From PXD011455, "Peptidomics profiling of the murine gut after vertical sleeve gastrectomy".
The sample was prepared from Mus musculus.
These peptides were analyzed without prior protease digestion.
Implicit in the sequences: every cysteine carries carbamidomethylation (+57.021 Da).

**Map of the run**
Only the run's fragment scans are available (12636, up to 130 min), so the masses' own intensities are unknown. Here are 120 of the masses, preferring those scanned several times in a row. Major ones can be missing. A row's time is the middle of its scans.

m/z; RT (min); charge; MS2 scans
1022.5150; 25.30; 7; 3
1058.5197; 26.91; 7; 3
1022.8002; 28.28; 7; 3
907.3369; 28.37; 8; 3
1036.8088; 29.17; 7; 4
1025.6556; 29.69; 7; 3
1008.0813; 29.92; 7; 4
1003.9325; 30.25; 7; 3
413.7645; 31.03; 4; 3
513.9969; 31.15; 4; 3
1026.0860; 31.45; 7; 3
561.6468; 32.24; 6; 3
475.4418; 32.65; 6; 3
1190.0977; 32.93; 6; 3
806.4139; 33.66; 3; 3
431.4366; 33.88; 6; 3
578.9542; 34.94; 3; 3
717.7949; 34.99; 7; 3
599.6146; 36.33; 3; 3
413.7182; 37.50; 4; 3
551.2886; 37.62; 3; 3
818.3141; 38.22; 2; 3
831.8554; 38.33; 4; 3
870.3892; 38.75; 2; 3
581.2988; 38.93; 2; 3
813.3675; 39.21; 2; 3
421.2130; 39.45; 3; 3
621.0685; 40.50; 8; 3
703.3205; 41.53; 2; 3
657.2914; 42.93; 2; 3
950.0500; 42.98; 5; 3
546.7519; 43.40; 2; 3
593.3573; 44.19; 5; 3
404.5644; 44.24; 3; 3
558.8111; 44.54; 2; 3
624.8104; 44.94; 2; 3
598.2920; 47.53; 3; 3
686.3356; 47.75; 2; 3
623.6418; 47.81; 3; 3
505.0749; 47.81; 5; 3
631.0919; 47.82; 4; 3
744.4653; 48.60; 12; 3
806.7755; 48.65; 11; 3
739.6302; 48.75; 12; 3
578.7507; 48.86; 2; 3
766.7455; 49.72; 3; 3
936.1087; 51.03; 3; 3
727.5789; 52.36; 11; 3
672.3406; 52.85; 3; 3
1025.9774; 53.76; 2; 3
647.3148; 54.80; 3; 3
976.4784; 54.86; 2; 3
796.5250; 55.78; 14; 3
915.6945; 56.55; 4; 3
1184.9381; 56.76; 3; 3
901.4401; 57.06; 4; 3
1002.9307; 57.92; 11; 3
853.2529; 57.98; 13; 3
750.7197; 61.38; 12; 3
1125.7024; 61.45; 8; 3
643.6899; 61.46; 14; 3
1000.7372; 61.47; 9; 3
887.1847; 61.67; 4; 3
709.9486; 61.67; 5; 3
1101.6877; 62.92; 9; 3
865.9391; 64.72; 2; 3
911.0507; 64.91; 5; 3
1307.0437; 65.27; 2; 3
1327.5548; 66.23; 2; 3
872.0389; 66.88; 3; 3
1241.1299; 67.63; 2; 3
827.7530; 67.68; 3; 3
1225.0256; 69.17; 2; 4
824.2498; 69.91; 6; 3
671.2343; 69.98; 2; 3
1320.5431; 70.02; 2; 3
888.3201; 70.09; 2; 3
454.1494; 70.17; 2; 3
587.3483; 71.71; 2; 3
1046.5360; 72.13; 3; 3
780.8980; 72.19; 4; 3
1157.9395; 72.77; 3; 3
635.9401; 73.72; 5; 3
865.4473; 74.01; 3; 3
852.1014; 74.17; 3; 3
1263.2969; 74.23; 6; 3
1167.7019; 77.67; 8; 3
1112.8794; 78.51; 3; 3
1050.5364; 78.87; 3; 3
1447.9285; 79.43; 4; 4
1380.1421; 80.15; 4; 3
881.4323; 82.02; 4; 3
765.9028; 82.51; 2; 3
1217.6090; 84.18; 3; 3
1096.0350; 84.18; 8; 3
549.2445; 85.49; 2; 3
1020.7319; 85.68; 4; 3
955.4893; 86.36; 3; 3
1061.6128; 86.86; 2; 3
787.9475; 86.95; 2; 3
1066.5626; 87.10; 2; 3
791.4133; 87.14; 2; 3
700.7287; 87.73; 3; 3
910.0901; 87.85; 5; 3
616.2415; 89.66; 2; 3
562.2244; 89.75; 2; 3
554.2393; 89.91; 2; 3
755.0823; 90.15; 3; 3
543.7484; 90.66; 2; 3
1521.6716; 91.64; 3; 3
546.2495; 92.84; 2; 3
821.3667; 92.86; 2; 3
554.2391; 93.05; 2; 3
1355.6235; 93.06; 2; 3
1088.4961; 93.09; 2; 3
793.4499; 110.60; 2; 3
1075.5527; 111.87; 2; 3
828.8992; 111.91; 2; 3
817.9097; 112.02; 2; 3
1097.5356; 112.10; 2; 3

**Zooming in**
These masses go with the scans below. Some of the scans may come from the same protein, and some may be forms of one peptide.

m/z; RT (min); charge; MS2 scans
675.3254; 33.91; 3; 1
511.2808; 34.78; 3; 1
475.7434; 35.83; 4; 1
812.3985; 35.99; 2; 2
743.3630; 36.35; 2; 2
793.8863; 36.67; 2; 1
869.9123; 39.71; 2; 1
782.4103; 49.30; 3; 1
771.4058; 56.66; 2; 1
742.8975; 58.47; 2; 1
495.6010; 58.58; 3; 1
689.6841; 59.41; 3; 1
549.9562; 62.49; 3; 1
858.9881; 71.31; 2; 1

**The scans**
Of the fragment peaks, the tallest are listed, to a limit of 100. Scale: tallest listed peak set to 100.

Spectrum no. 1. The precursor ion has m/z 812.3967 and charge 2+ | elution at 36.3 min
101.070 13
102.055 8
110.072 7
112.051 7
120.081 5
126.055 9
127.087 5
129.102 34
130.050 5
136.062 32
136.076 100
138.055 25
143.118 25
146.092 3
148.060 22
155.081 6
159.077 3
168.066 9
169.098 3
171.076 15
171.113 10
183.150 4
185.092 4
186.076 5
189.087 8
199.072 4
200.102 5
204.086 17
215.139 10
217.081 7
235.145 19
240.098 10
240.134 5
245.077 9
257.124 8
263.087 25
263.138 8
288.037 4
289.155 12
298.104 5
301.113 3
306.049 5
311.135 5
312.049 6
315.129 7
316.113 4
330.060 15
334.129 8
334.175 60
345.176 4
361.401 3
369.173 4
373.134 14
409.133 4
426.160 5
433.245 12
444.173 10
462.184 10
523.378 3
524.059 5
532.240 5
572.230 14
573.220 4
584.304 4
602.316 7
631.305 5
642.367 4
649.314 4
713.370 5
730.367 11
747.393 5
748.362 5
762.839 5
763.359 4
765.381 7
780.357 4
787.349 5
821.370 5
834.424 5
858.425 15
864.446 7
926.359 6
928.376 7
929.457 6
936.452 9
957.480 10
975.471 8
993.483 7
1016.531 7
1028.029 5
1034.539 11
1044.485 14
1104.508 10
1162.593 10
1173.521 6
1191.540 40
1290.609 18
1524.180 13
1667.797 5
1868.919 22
Potential peptides:
  GIYVSEKGTVQQADE (99%)
From: Large ribosomal subunit protein uL6 (Rpl9, P51410)
Marked peaks:
- Imm-Q, 101.070
- Imm-E, 102.055
- y1-H2O, 130.050
- Imm-Y, 136.076
- a2, 143.118
- y1, 148.060
- int(GT), 159.077
- b2, 171.113
- int(SE-CO), 189.087
- int(SE-H2O), 199.072
- int(QA), 200.102
- int(SE), 217.081
- int(YV-CO), 235.145
- y2-H2O, 245.077
- int(QQ), 257.124
- y2, 263.087
- int(YV), 263.138
- int(QAD), 315.129
- y3-H2O, 316.113
- y3, 334.129
- b3, 334.175
- int(SEK), 345.176
- b4, 433.245
- y4-H2O, 444.173
- y4, 462.184
- y5-H2O, 572.230
- y5-NH3, 573.220
- b6-H2O, 631.305
- b6, 649.314
- b14-NH3++, 730.367
- b8, 834.424
- y9-H2O, 957.480
- y9, 975.471
- b10-H2O, 1016.531
- b10, 1034.539
- y10, 1104.508
- b11, 1162.593
- y11-H2O, 1173.521
- y11, 1191.540
- y12, 1290.609

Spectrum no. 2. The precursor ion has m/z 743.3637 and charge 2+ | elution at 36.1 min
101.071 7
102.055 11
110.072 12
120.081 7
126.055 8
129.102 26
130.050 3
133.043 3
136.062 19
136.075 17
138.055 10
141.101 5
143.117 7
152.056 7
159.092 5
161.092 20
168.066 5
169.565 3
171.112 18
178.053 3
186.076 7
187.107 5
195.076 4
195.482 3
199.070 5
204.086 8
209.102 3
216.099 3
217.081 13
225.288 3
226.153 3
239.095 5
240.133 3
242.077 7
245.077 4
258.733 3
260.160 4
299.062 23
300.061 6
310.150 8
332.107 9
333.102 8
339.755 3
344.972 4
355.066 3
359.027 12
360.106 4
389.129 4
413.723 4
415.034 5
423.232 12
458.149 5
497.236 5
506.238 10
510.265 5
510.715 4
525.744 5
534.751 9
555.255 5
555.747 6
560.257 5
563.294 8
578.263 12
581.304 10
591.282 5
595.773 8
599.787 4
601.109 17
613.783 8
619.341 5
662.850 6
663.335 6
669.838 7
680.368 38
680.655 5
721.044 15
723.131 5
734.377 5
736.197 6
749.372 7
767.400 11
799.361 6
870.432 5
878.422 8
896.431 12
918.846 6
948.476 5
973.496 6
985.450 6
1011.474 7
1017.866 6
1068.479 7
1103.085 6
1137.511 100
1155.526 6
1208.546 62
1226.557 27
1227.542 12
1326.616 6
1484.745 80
Potential peptides:
  TAHLSAVSEDGSAVAA (99%)
From: Glutathione hydrolase 1 proenzyme (Ggt1, Q60928)
Marked peaks:
- Imm-E, 102.055
- Imm-H, 110.072
- int(AV-CO), 143.117
- y2, 161.092
- int(AV), 171.112
- int(VS), 187.107
- int(SE-H2O), 199.070
- int(AH), 209.102
- int(GSA), 216.099
- int(SE), 217.081
- int(ED), 245.077
- y3, 260.160
- b3, 310.150
- int(SED), 332.107
- int(SEDG), 389.129
- b4, 423.232
- b10-H2O++, 497.236
- b10++, 506.238
- b5, 510.265
- b11-H2O++, 525.744
- b11++, 534.751
- b6-H2O, 563.294
- b12++, 578.263
- b6, 581.304
- b13++, 613.783
- b7, 680.368
- b8, 767.400
- b9-H2O, 878.422
- b9, 896.431
- b10, 1011.474
- b11, 1068.479
- b12-H2O, 1137.511
- b12, 1155.526
- b13-H2O, 1208.546
- b13, 1226.557

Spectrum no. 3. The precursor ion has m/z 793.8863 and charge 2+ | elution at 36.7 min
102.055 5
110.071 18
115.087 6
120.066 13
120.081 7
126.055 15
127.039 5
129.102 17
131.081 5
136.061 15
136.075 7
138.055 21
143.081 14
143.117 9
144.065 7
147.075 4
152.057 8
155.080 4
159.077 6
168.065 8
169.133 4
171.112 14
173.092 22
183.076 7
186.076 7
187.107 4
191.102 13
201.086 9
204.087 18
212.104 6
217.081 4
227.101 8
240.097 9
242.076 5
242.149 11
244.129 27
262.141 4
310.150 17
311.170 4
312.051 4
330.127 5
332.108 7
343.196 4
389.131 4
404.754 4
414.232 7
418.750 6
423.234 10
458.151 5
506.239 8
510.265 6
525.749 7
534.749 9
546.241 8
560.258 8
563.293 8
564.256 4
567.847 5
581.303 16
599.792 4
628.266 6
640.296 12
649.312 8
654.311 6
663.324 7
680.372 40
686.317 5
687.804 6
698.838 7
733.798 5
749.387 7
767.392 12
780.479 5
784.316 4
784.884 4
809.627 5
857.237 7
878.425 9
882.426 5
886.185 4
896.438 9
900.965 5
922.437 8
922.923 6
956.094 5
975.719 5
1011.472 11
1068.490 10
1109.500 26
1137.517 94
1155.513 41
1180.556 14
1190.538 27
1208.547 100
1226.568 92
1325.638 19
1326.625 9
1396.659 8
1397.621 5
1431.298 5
Against scan 2, the neutral mass is about 101.05 Da heavier. Recurring here: scan 2's b8, b9, b10, b10++, b11, b11++, b12 and b13. Moved by the same mass: scan 2's y2 to 262.141 (y3 here).
Potential peptides:
  TAHLSAVSEDGSAVAAT (99%)
From: Glutathione hydrolase 1 proenzyme (Ggt1, Q60928)
Marked peaks:
- y1-H2O, 102.055
- Imm-H, 110.071
- int(AA-CO), 115.087
- y1, 120.066
- int(SA-CO), 131.081
- int(AA), 143.081
- int(AV-CO), 143.117
- b2-H2O, 155.080
- int(SA), 159.077
- int(AV), 171.112
- b2, 173.092
- int(VS), 187.107
- y2, 191.102
- int(SE), 217.081
- int(AVA), 242.149
- y3-H2O, 244.129
- y3, 262.141
- b3, 310.150
- int(SED), 332.108
- y4-H2O, 343.196
- int(SEDG), 389.131
- y5-H2O, 414.232
- b4, 423.234
- b10++, 506.239
- b5, 510.265
- b11-H2O++, 525.749
- b11++, 534.749
- b6-H2O, 563.293
- b6, 581.303
- b14-H2O++, 654.311
- b14++, 663.324
- b7, 680.372
- b15++, 698.838
- b8-H2O, 749.387
- b8, 767.392
- precursor-H2O++, 784.884
- b9-H2O, 878.425
- b9, 896.438
- b10, 1011.472
- b11, 1068.490
- b12-H2O, 1137.517
- b12, 1155.513
- b13-H2O, 1208.547
- b13, 1226.568
- b14, 1325.638
- b15, 1396.659

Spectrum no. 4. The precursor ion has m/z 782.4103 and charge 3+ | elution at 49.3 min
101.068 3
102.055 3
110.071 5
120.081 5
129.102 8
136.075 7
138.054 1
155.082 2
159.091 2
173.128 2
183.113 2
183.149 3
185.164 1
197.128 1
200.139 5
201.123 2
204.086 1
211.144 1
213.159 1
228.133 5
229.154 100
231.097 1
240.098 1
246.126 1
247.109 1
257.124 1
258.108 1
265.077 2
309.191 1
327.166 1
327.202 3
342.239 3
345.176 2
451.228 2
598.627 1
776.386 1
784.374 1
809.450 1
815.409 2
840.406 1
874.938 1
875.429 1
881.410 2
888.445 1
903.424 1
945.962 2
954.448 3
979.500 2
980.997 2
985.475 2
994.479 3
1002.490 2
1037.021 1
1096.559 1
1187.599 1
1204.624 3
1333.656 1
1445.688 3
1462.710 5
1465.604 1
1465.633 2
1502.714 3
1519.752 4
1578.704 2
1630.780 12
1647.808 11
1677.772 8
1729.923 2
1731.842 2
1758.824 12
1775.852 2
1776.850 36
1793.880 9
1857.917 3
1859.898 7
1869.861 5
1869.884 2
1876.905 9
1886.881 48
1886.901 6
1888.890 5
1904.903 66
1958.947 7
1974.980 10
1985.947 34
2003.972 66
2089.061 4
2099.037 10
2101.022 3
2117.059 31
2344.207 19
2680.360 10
Potential peptides:
  QVVLGEHERGVEEGQEQVIPI (99%)
From: Chymotrypsin-like elastase family member 3B (Cela3b, Q9CQ52)
Marked peaks:
- Imm-E, 102.055
- Imm-H, 110.071
- int(VL-CO), 185.164
- a2, 200.139
- y2-H2O, 211.144
- int(VL), 213.159
- b2, 228.133
- y2, 229.154
- int(QE-H2O), 240.098
- int(QE), 258.108
- b3-H2O, 309.191
- b3, 327.202
- y3, 342.239
- b15-H2O++, 815.409
- b8-NH3, 875.429
- b18++, 1002.490
- b13-NH3, 1445.688
- b13, 1462.710
- b14-NH3, 1502.714
- b14, 1519.752
- b15-NH3, 1630.780
- b15, 1647.808
- b16-H2O, 1758.824
- b16, 1776.850
- a17, 1876.905
- b17-H2O, 1886.901
- y17-NH3, 1888.890
- b17, 1904.903
- b18-H2O, 1985.947
- b18, 2003.972
- a19, 2089.061
- b19-H2O, 2099.037
- b19, 2117.059

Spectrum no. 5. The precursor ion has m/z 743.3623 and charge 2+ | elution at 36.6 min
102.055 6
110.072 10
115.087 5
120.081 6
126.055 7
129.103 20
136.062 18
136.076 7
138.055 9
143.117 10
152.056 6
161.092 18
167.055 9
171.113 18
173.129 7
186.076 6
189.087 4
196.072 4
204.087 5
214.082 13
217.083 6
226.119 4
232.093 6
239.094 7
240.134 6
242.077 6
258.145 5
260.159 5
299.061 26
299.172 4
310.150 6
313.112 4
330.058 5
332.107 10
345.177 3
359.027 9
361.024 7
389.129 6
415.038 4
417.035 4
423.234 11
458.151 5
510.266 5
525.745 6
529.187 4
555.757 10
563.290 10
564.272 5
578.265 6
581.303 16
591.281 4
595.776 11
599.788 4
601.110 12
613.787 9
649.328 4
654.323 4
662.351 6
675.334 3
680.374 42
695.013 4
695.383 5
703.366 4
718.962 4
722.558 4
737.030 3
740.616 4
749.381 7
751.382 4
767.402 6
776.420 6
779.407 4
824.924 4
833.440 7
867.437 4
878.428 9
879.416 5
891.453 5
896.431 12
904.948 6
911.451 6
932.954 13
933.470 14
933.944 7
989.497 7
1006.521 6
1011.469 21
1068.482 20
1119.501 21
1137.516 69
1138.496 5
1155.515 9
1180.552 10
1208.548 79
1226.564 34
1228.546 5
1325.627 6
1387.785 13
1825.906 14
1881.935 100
Same precursor as scan 2. Recurring here: scan 2's b10, b11, b12, b12++, b13, b13++, y2 and y3.
Potential peptides:
  TAHLSAVSEDGSAVAA (99%)
From: Glutathione hydrolase 1 proenzyme (Ggt1, Q60928)
Marked peaks:
- Imm-E, 102.055
- Imm-H, 110.072
- y2, 161.092
- int(SAV-H2O), 240.134
- int(SAV), 258.145
- y3, 260.159
- b3, 310.150
- int(SED), 332.107
- int(SAVS), 345.177
- int(SEDG), 389.129
- b4, 423.234
- b5, 510.266
- b11-H2O++, 525.745
- b6-H2O, 563.290
- b12++, 578.265
- b6, 581.303
- b13++, 613.787
- b14-H2O++, 654.323
- b7-H2O, 662.351
- b7, 680.374
- b8-H2O, 749.381
- b8, 767.402
- b9-H2O, 878.428
- b9, 896.431
- b10, 1011.469
- b11, 1068.482
- b12-H2O, 1137.516
- b12, 1155.515
- b13-H2O, 1208.548
- b13, 1226.564
- b14, 1325.627

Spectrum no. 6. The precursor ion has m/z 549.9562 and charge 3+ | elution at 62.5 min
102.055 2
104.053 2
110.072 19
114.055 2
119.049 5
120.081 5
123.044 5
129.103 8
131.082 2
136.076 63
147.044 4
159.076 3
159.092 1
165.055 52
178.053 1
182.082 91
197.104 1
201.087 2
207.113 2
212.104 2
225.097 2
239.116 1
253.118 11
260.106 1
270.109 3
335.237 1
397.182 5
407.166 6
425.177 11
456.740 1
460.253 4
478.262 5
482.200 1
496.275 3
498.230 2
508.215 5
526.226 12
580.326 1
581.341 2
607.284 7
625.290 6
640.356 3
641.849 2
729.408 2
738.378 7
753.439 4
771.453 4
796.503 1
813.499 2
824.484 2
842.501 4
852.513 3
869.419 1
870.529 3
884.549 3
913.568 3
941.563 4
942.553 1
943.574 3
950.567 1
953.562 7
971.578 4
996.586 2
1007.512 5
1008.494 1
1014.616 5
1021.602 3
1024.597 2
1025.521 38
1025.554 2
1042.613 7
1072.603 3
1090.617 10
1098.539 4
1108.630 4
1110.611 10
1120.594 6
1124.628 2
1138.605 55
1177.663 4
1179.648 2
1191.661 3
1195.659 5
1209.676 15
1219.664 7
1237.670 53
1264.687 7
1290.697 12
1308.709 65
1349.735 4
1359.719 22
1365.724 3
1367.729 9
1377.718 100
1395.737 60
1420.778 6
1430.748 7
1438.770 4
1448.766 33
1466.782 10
Potential peptides:
  (ac)-ASSHTVLMRLVASAY (99%)
From: 3'(2'),5'-bisphosphate nucleotidase 1 (Bpnt1, Q9Z0S1)
Marked peaks:
- Imm-M, 104.053
- Imm-H, 110.072
- b1, 114.055
- int(AS-CO), 131.082
- Imm-Y, 136.076
- int(AS), 159.076
- y1, 182.082
- int(SH-CO), 197.104
- b2, 201.087
- int(SH), 225.097
- int(HT), 239.116
- y2, 253.118
- b3-H2O, 270.109
- a4, 397.182
- b4-H2O, 407.166
- b4, 425.177
- a5, 498.230
- b5-H2O, 508.215
- b5, 526.226
- b6-H2O, 607.284
- b6, 625.290
- b7, 738.378
- b8, 869.419
- b9-H2O, 1007.512
- b9-NH3, 1008.494
- b9, 1025.521
- a10, 1110.611
- b10-H2O, 1120.594
- b10, 1138.605
- a11, 1209.676
- b11-H2O, 1219.664
- b11, 1237.670
- b12-H2O, 1290.697
- b12, 1308.709
- b13, 1395.737
- y13-NH3, 1430.748
- b14-H2O, 1448.766
- b14, 1466.782

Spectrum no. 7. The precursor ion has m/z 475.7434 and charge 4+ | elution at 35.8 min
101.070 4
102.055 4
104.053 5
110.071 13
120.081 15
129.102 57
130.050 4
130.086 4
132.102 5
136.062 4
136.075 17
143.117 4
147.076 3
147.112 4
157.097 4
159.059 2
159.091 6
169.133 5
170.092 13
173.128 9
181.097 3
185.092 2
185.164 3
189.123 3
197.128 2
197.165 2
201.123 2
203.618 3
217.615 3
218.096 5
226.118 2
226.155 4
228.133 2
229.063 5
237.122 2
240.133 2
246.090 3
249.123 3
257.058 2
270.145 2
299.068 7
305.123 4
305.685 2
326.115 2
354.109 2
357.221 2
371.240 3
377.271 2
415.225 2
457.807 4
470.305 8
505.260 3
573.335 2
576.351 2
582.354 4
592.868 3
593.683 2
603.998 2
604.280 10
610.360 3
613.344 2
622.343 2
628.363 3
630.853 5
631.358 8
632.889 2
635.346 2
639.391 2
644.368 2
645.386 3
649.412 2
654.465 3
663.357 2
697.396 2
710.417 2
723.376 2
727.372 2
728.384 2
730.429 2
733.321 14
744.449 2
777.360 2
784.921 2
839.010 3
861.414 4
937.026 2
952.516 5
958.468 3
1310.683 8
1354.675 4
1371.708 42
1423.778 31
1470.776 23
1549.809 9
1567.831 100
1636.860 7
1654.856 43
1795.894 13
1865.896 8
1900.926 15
Potential peptides:
  NMSPVGRVTPKEWRDQ (99%)
From: Cytochrome c oxidase subunit 7B, mitochondrial (Cox7b, P56393)
Marked peaks:
- Imm-Q, 101.070
- Imm-E, 102.055
- Imm-M, 104.053
- int(VG-CO), 129.102
- y1-NH3, 130.050
- y1, 147.076
- int(VG), 157.097
- Imm-W, 159.091
- int(PV-CO), 169.133
- int(VT-CO), 173.128
- int(SP), 185.092
- int(PV), 197.128
- int(VT), 201.123
- a2, 218.096
- int(PK), 226.155
- b2-NH3, 229.063
- b2, 246.090
- a3, 305.123
- int(RVT), 357.221
- y4, 604.280
- int(PVGRVT), 610.360
- y12-NH3++, 727.372
- y5, 733.321
- y6, 861.414
- y7, 958.468
- y11-NH3, 1354.675
- y11, 1371.708
- y12, 1470.776
- y13-H2O, 1549.809
- y13, 1567.831
- y14-H2O, 1636.860
- y14, 1654.856

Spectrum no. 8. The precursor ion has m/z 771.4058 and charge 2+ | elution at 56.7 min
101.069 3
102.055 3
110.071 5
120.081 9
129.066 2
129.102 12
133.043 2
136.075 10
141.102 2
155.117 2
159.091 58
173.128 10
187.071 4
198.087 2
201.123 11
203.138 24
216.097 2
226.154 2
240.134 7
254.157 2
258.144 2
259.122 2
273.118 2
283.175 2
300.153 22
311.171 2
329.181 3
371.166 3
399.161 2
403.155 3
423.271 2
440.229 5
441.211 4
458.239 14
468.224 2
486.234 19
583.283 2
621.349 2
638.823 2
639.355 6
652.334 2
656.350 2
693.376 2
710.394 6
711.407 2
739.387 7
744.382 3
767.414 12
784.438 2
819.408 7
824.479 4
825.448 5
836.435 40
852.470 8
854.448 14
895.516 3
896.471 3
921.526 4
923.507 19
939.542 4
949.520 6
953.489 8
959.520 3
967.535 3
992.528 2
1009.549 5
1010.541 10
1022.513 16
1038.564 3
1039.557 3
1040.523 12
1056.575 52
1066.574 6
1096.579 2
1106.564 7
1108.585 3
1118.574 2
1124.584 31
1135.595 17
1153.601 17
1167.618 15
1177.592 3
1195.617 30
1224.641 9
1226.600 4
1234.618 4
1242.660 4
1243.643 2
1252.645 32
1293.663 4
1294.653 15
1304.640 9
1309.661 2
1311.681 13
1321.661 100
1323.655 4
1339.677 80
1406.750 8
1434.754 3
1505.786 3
Potential peptides:
  ADLWPRIASNAGSIA (99%)
From: Large ribosomal subunit protein uL14 (Rpl23, P62830)
Marked peaks:
- int(AG), 129.066
- Imm-W, 159.091
- int(SI-CO), 173.128
- b2, 187.071
- int(AGS-H2O), 198.087
- int(SI), 201.123
- y2, 203.138
- int(AGS), 216.097
- int(GSI-H2O), 240.134
- int(GSI), 258.144
- int(ASN), 273.118
- b3, 300.153
- y4-H2O, 329.181
- a4, 458.239
- b4-H2O, 468.224
- b4, 486.234
- b5, 583.283
- int(PRIASN), 639.355
- b6, 739.387
- a7, 824.479
- b7, 852.470
- a8, 895.516
- b8, 923.507
- y10, 959.520
- b9-H2O, 992.528
- b9, 1010.541
- y11-H2O, 1038.564
- y11-NH3, 1039.557
- y11, 1056.575
- b10-H2O, 1106.564
- b10, 1124.584
- a11, 1167.618
- b11, 1195.617
- y12-H2O, 1224.641
- b12-H2O, 1234.618
- y12, 1242.660
- b12, 1252.645
- a13, 1311.681
- b13-H2O, 1321.661
- b13, 1339.677
- b14-H2O, 1434.754

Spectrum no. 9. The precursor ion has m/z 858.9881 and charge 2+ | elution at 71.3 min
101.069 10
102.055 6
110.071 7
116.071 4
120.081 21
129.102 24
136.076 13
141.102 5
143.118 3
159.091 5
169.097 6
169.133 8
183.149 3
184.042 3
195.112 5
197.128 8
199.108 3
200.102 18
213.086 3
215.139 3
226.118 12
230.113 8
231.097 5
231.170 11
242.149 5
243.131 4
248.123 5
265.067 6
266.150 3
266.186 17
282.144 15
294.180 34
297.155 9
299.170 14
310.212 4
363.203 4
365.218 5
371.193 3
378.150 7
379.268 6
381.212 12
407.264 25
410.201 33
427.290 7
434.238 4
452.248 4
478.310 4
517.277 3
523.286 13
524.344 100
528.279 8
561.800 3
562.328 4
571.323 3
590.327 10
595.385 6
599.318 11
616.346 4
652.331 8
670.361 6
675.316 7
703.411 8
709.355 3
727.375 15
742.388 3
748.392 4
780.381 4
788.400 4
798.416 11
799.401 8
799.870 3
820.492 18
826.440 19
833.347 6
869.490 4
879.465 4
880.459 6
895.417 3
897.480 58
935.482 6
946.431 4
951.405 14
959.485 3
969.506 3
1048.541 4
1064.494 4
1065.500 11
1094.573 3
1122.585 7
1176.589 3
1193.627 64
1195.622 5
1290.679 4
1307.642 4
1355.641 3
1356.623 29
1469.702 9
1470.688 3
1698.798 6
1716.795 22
Potential peptides:
  APPSVFAQVPQAPPVLV (98%)
From: Aspartate aminotransferase, cytoplasmic (Got1, P05201)
Marked peaks:
- Imm-F, 120.081
- a2, 141.102
- b2, 169.097
- y2, 231.170
- b3, 266.150
- int(PPS), 282.144
- int(PPV), 294.180
- int(PQA), 297.155
- int(AQV), 299.170
- int(PVL), 310.212
- int(APPV), 365.218
- int(PPSV), 381.212
- int(PPVL), 407.264
- y4, 427.290
- b5-H2O, 434.238
- b5, 452.248
- y5, 524.344
- int(PPSVF), 528.279
- a6, 571.323
- int(PQAPPV), 590.327
- y6, 595.385
- b6, 599.318
- b7, 670.361
- b8, 798.416
- y8, 820.492
- a9, 869.490
- b9-H2O, 879.465
- b9-NH3, 880.459
- b9, 897.480
- b11, 1122.585
- b12-NH3, 1176.589
- b12, 1193.627
- b13, 1290.679

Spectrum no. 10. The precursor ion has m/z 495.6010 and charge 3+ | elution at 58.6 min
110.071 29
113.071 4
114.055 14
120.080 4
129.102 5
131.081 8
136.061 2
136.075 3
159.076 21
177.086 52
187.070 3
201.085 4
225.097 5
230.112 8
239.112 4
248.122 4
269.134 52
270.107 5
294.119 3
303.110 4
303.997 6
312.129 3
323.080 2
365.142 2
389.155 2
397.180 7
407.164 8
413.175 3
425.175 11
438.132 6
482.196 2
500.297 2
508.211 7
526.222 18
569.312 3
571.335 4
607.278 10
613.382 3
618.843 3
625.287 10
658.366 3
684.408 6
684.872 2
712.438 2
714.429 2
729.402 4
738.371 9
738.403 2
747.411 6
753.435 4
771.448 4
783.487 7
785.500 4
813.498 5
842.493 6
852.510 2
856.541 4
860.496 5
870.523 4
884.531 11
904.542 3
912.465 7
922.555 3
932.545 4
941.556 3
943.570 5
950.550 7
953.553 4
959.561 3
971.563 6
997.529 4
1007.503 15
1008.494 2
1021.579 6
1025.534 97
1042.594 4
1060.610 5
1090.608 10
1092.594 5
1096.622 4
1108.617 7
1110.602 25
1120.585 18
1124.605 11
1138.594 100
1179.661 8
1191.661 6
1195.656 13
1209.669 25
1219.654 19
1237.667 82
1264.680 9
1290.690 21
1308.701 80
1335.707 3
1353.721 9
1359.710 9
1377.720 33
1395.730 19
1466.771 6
Relative to scan 6, the neutral mass is about 163.07 Da lighter. The peaks in common include that scan's b4, b5, b6, b7, b10, b11, b12 and b13.
Potential peptides:
  (ac)-ASSHTVLMRLVASA (99%)
From: 3'(2'),5'-bisphosphate nucleotidase 1 (Bpnt1, Q9Z0S1)
Marked peaks:
- Imm-H, 110.071
- b1, 114.055
- y2-H2O, 159.076
- y2, 177.086
- b2, 201.085
- int(SH), 225.097
- y3-H2O, 230.112
- int(HT), 239.112
- y3, 248.122
- b3-H2O, 270.107
- int(SSH-H2O), 294.119
- int(SSH), 312.129
- a4, 397.180
- b4-H2O, 407.164
- int(SSHT), 413.175
- b4, 425.175
- int(VLMR), 500.297
- b5-H2O, 508.211
- b5, 526.222
- b6-H2O, 607.278
- b6, 625.287
- y7-H2O, 729.402
- b7, 738.371
- y7, 747.411
- y8-H2O, 842.493
- y8, 860.496
- y9-H2O, 941.556
- y9, 959.561
- b9-H2O, 1007.503
- b9-NH3, 1008.494
- y10-H2O, 1042.594
- y10, 1060.610
- a10, 1110.602
- b10-H2O, 1120.585
- b10, 1138.594
- y11-H2O, 1179.661
- a11, 1209.669
- b11-H2O, 1219.654
- b11, 1237.667
- b12-H2O, 1290.690
- b12, 1308.701
- y13-H2O, 1353.721
- b13-H2O, 1377.720
- b13, 1395.730

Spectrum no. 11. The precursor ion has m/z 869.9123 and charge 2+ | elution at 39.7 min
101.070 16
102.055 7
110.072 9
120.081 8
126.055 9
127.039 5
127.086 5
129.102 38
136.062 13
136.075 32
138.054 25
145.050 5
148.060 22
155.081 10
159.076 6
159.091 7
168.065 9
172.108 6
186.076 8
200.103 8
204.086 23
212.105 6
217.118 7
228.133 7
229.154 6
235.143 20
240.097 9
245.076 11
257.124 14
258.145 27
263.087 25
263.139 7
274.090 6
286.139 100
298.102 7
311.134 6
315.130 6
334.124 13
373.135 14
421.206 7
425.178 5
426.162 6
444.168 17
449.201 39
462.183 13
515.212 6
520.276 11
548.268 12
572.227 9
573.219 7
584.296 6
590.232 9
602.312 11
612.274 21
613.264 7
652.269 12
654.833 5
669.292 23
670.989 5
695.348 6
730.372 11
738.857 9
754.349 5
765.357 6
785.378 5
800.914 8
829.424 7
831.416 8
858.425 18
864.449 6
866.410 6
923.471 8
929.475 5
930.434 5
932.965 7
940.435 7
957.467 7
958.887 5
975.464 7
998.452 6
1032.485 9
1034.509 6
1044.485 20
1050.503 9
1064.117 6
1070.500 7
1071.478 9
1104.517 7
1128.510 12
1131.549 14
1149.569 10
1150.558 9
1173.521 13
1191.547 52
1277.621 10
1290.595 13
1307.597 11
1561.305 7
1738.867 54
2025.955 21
Compared with scan 1, this peptide measures about 115.03 Da heavier. Recurring here: that scan's y1, y2, y3, y4, y9, y10, y11 and y12. Shifted by that mass: scan 1's b2 to 286.139 (b3 here), b3 to 449.201 (b4 here), b4 to 548.268 (b5 here), b10 to 1149.569 (b11 here), b11 to 1277.621 (b12 here).
Potential peptides:
  DGIYVSEKGTVQQADE (99%)
From: Large ribosomal subunit protein uL6 (Rpl9, P51410)
Marked peaks:
- Imm-Q, 101.070
- Imm-E, 102.055
- Imm-Y, 136.075
- y1, 148.060
- int(GT), 159.076
- int(QA-CO), 172.108
- int(QA), 200.103
- int(VQ), 228.133
- int(YV-CO), 235.143
- y2-H2O, 245.076
- int(QQ), 257.124
- a3, 258.145
- y2, 263.087
- int(YV), 263.139
- b3, 286.139
- int(QAD), 315.130
- y3, 334.124
- a4, 421.206
- y4-H2O, 444.168
- b4, 449.201
- y4, 462.183
- a5, 520.276
- b5, 548.268
- y5-H2O, 572.227
- y5-NH3, 573.219
- y5, 590.232
- b14++, 738.857
- y9-H2O, 957.467
- y9, 975.464
- b10-H2O, 1032.485
- b10, 1050.503
- y10, 1104.517
- b11-H2O, 1131.549
- b11, 1149.569
- y11-H2O, 1173.521
- y11, 1191.547
- b12, 1277.621
- y12, 1290.595

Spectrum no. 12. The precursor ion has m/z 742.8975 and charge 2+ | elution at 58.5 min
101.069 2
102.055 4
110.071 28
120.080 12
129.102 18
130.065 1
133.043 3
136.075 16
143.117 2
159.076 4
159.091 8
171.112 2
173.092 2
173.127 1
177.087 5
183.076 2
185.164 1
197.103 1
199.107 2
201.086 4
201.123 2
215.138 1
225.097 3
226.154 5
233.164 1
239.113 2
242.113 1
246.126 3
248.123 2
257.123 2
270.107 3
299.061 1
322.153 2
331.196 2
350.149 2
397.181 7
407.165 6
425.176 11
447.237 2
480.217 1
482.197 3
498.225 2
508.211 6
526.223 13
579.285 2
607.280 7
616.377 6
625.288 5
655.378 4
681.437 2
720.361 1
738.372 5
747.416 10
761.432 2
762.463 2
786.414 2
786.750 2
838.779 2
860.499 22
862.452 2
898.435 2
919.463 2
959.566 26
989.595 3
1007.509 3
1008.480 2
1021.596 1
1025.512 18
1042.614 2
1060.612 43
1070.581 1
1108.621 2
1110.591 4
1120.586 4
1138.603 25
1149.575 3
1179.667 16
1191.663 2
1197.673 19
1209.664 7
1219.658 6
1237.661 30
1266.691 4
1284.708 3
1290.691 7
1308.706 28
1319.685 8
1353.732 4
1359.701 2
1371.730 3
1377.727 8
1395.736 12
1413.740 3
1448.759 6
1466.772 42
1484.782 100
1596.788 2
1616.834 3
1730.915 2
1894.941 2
Same neutral mass as scan 10, in a different charge state and at about the same time. Recurring here: that scan's b12, b13, y2, y3, y7, y8, y9 and y10.
Potential peptides:
  (ac)-ASSHTVLMRLVASA (99%)
From: 3'(2'),5'-bisphosphate nucleotidase 1 (Bpnt1, Q9Z0S1)
Marked peaks:
- Imm-H, 110.071
- int(VA-CO), 143.117
- y2-H2O, 159.076
- int(VA), 171.112
- a2, 173.092
- int(TV-CO), 173.127
- y2, 177.087
- b2-H2O, 183.076
- int(SH-CO), 197.103
- b2, 201.086
- int(TV), 201.123
- int(SH), 225.097
- int(HT), 239.113
- y3, 248.123
- b3-H2O, 270.107
- a4, 397.181
- b4-H2O, 407.165
- b4, 425.176
- a5, 498.225
- b5-H2O, 508.211
- b5, 526.223
- b6-H2O, 607.280
- y6, 616.377
- b6, 625.288
- b7-H2O, 720.361
- b7, 738.372
- y7, 747.416
- y8, 860.499
- y9, 959.566
- b9-H2O, 1007.509
- b9-NH3, 1008.480
- b9, 1025.512
- y10-H2O, 1042.614
- y10, 1060.612
- b10-H2O, 1120.586
- b10, 1138.603
- y11-H2O, 1179.667
- y11, 1197.673
- a11, 1209.664
- b11-H2O, 1219.658
- b11, 1237.661
- y12-H2O, 1266.691
- y12, 1284.708
- b12-H2O, 1290.691
- b12, 1308.706
- y13-H2O, 1353.732
- y13, 1371.730
- b13-H2O, 1377.727
- b13, 1395.736
- precursor, 1484.782

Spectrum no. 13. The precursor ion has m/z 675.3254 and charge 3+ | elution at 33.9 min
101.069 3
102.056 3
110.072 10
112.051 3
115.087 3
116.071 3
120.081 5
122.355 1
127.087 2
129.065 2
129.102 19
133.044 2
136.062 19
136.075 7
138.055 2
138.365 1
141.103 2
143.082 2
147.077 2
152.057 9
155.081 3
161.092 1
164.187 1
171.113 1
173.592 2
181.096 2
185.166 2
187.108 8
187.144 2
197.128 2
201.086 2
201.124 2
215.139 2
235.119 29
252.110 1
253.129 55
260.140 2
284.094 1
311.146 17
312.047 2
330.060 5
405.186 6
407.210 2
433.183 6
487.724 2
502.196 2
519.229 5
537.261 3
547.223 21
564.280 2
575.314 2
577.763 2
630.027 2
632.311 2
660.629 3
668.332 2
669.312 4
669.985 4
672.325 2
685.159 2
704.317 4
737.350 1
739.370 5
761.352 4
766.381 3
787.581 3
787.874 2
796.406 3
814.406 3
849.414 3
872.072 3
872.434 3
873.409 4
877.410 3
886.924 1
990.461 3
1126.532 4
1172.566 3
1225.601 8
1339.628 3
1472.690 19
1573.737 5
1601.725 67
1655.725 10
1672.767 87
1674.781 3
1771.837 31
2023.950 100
Potential peptides:
  (pyro)-QPSHNPSSRVVNGEEAVPH (99%)
From: Chymotrypsin-like elastase family member 3B (Cela3b, Q9CQ52)
Marked peaks:
- Imm-Q, 101.069
- Imm-E, 102.056
- Imm-H, 110.072
- int(AV), 171.113
- a2, 181.096
- int(VP), 197.128
- int(EA), 201.086
- y2-H2O, 235.119
- int(HN), 252.110
- y2, 253.129
- a4, 405.186
- b4, 433.183
- b9++, 487.724
- a5, 519.229
- b10++, 537.261
- b5, 547.223
- precursor-H2O+++, 669.312
- b13++, 672.325
- y14++, 739.370
- y15-NH3++, 787.874
- y15++, 796.406
- b17-H2O++, 877.410
- b11, 1172.566
- b14, 1472.690
- a15, 1573.737
- b15, 1601.725
- b16-NH3, 1655.725
- b16, 1672.767
- b17, 1771.837
- precursor, 2023.950

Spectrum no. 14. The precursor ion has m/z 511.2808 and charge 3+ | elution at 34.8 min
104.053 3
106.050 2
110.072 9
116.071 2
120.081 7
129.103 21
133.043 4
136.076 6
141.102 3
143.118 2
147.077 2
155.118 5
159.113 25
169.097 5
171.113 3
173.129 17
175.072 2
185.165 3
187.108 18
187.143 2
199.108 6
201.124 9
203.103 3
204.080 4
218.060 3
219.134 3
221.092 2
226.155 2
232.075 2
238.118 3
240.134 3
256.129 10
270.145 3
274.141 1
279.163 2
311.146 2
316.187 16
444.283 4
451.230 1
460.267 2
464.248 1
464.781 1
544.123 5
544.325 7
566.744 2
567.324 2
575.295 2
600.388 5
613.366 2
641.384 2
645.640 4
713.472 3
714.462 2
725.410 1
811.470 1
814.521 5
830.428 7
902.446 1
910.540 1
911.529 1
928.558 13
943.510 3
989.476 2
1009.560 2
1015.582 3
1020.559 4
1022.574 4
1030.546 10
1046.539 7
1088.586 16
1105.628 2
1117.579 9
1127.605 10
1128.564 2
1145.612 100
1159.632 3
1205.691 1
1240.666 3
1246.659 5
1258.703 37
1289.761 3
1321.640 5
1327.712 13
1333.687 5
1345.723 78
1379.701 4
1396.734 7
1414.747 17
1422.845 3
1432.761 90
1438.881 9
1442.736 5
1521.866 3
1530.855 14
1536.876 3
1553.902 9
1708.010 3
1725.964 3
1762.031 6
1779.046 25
Potential peptides:
  VSSLGCNTLRKPTV (99%)
From: Chymotrypsin-like elastase family member 3B (Cela3b, Q9CQ52)
Marked peaks:
- Imm-C(cam), 133.043
- int(LG-CO), 143.118
- int(SS-CO), 147.077
- a2, 159.113
- b2-H2O, 169.097
- int(LG), 171.113
- int(SS), 175.072
- b2, 187.108
- int(PT), 199.108
- y2-H2O, 201.124
- int(GC), 218.060
- y2, 219.134
- int(KP), 226.155
- b3-H2O, 256.129
- b3, 274.141
- y3, 316.187
- y4, 444.283
- y8++, 464.781
- y5, 600.388
- y6, 713.472
- y7, 814.521
- y8-H2O, 910.540
- y8-NH3, 911.529
- y8, 928.558
- y9, 1088.586
- y10-H2O, 1127.605
- y10, 1145.612
- y11-H2O, 1240.666
- y11, 1258.703
- y12-H2O, 1327.712
- y12, 1345.723
- b13-H2O, 1396.734
- b13, 1414.747
- y13, 1432.761

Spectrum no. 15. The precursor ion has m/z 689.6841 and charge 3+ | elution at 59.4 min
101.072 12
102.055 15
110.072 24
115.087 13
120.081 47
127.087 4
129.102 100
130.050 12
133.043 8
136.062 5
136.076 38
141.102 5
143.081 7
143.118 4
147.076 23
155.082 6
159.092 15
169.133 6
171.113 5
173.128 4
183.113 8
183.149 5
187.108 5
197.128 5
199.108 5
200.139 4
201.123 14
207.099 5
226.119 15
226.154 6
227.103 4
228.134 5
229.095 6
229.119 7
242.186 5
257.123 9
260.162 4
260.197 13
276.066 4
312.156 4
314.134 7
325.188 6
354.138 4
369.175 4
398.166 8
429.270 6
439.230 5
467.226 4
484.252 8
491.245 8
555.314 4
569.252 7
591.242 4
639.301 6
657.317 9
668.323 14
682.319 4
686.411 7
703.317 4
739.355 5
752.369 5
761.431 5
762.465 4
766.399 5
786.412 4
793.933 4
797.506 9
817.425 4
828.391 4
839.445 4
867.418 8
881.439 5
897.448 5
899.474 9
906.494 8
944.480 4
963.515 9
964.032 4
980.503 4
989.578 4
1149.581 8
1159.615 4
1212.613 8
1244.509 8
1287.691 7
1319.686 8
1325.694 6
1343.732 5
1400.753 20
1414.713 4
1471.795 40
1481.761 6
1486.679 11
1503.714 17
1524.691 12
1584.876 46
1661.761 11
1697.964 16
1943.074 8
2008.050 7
Potential peptides: no confident match

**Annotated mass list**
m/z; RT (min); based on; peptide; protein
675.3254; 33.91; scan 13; (pyro)-QPSHNPSSRVVNGEEAVPH; Cela3b
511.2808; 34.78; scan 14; VSSLGCNTLRKPTV; Cela3b
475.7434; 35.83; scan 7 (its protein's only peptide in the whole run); NMSPVGRVTPKEWRDQ; Cox7b (rests on one peptide)
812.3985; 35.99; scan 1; GIYVSEKGTVQQADE; Rpl9
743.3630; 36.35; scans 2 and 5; TAHLSAVSEDGSAVAA; Ggt1
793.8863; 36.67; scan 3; TAHLSAVSEDGSAVAAT; Ggt1
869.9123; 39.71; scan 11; DGIYVSEKGTVQQADE; Rpl9
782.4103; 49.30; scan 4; QVVLGEHERGVEEGQEQVIPI; Cela3b
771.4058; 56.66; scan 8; ADLWPRIASNAGSIA; Rpl23
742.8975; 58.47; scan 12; (ac)-ASSHTVLMRLVASA; Bpnt1
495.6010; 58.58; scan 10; (ac)-ASSHTVLMRLVASA; Bpnt1
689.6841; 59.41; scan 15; not assigned; -
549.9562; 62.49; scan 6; (ac)-ASSHTVLMRLVASAY; Bpnt1
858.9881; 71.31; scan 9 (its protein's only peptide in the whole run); APPSVFAQVPQAPPVLV; Got1 (rests on one peptide)

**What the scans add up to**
- Scans 1 and 11: 2 peptides of Large ribosomal subunit protein uL6 (Rpl9, P51410). These scans cover residues 177-192 of its 192 residues.
- Scans 2, 3 and 5: 2 peptides of Glutathione hydrolase 1 proenzyme (Ggt1, Q60928). These scans cover residues 380-396 of its 568 residues.
- Scans 4, 13 and 14: 3 peptides of Chymotrypsin-like elastase family member 3B (Cela3b, Q9CQ52). These scans cover residues 19-37, 81-101 and 238-251 of its 269 residues.
- Scans 6, 10 and 12: 2 peptides of 3'(2'),5'-bisphosphate nucleotidase 1 (Bpnt1, Q9Z0S1). These scans cover residues 2-16 of its 308 residues.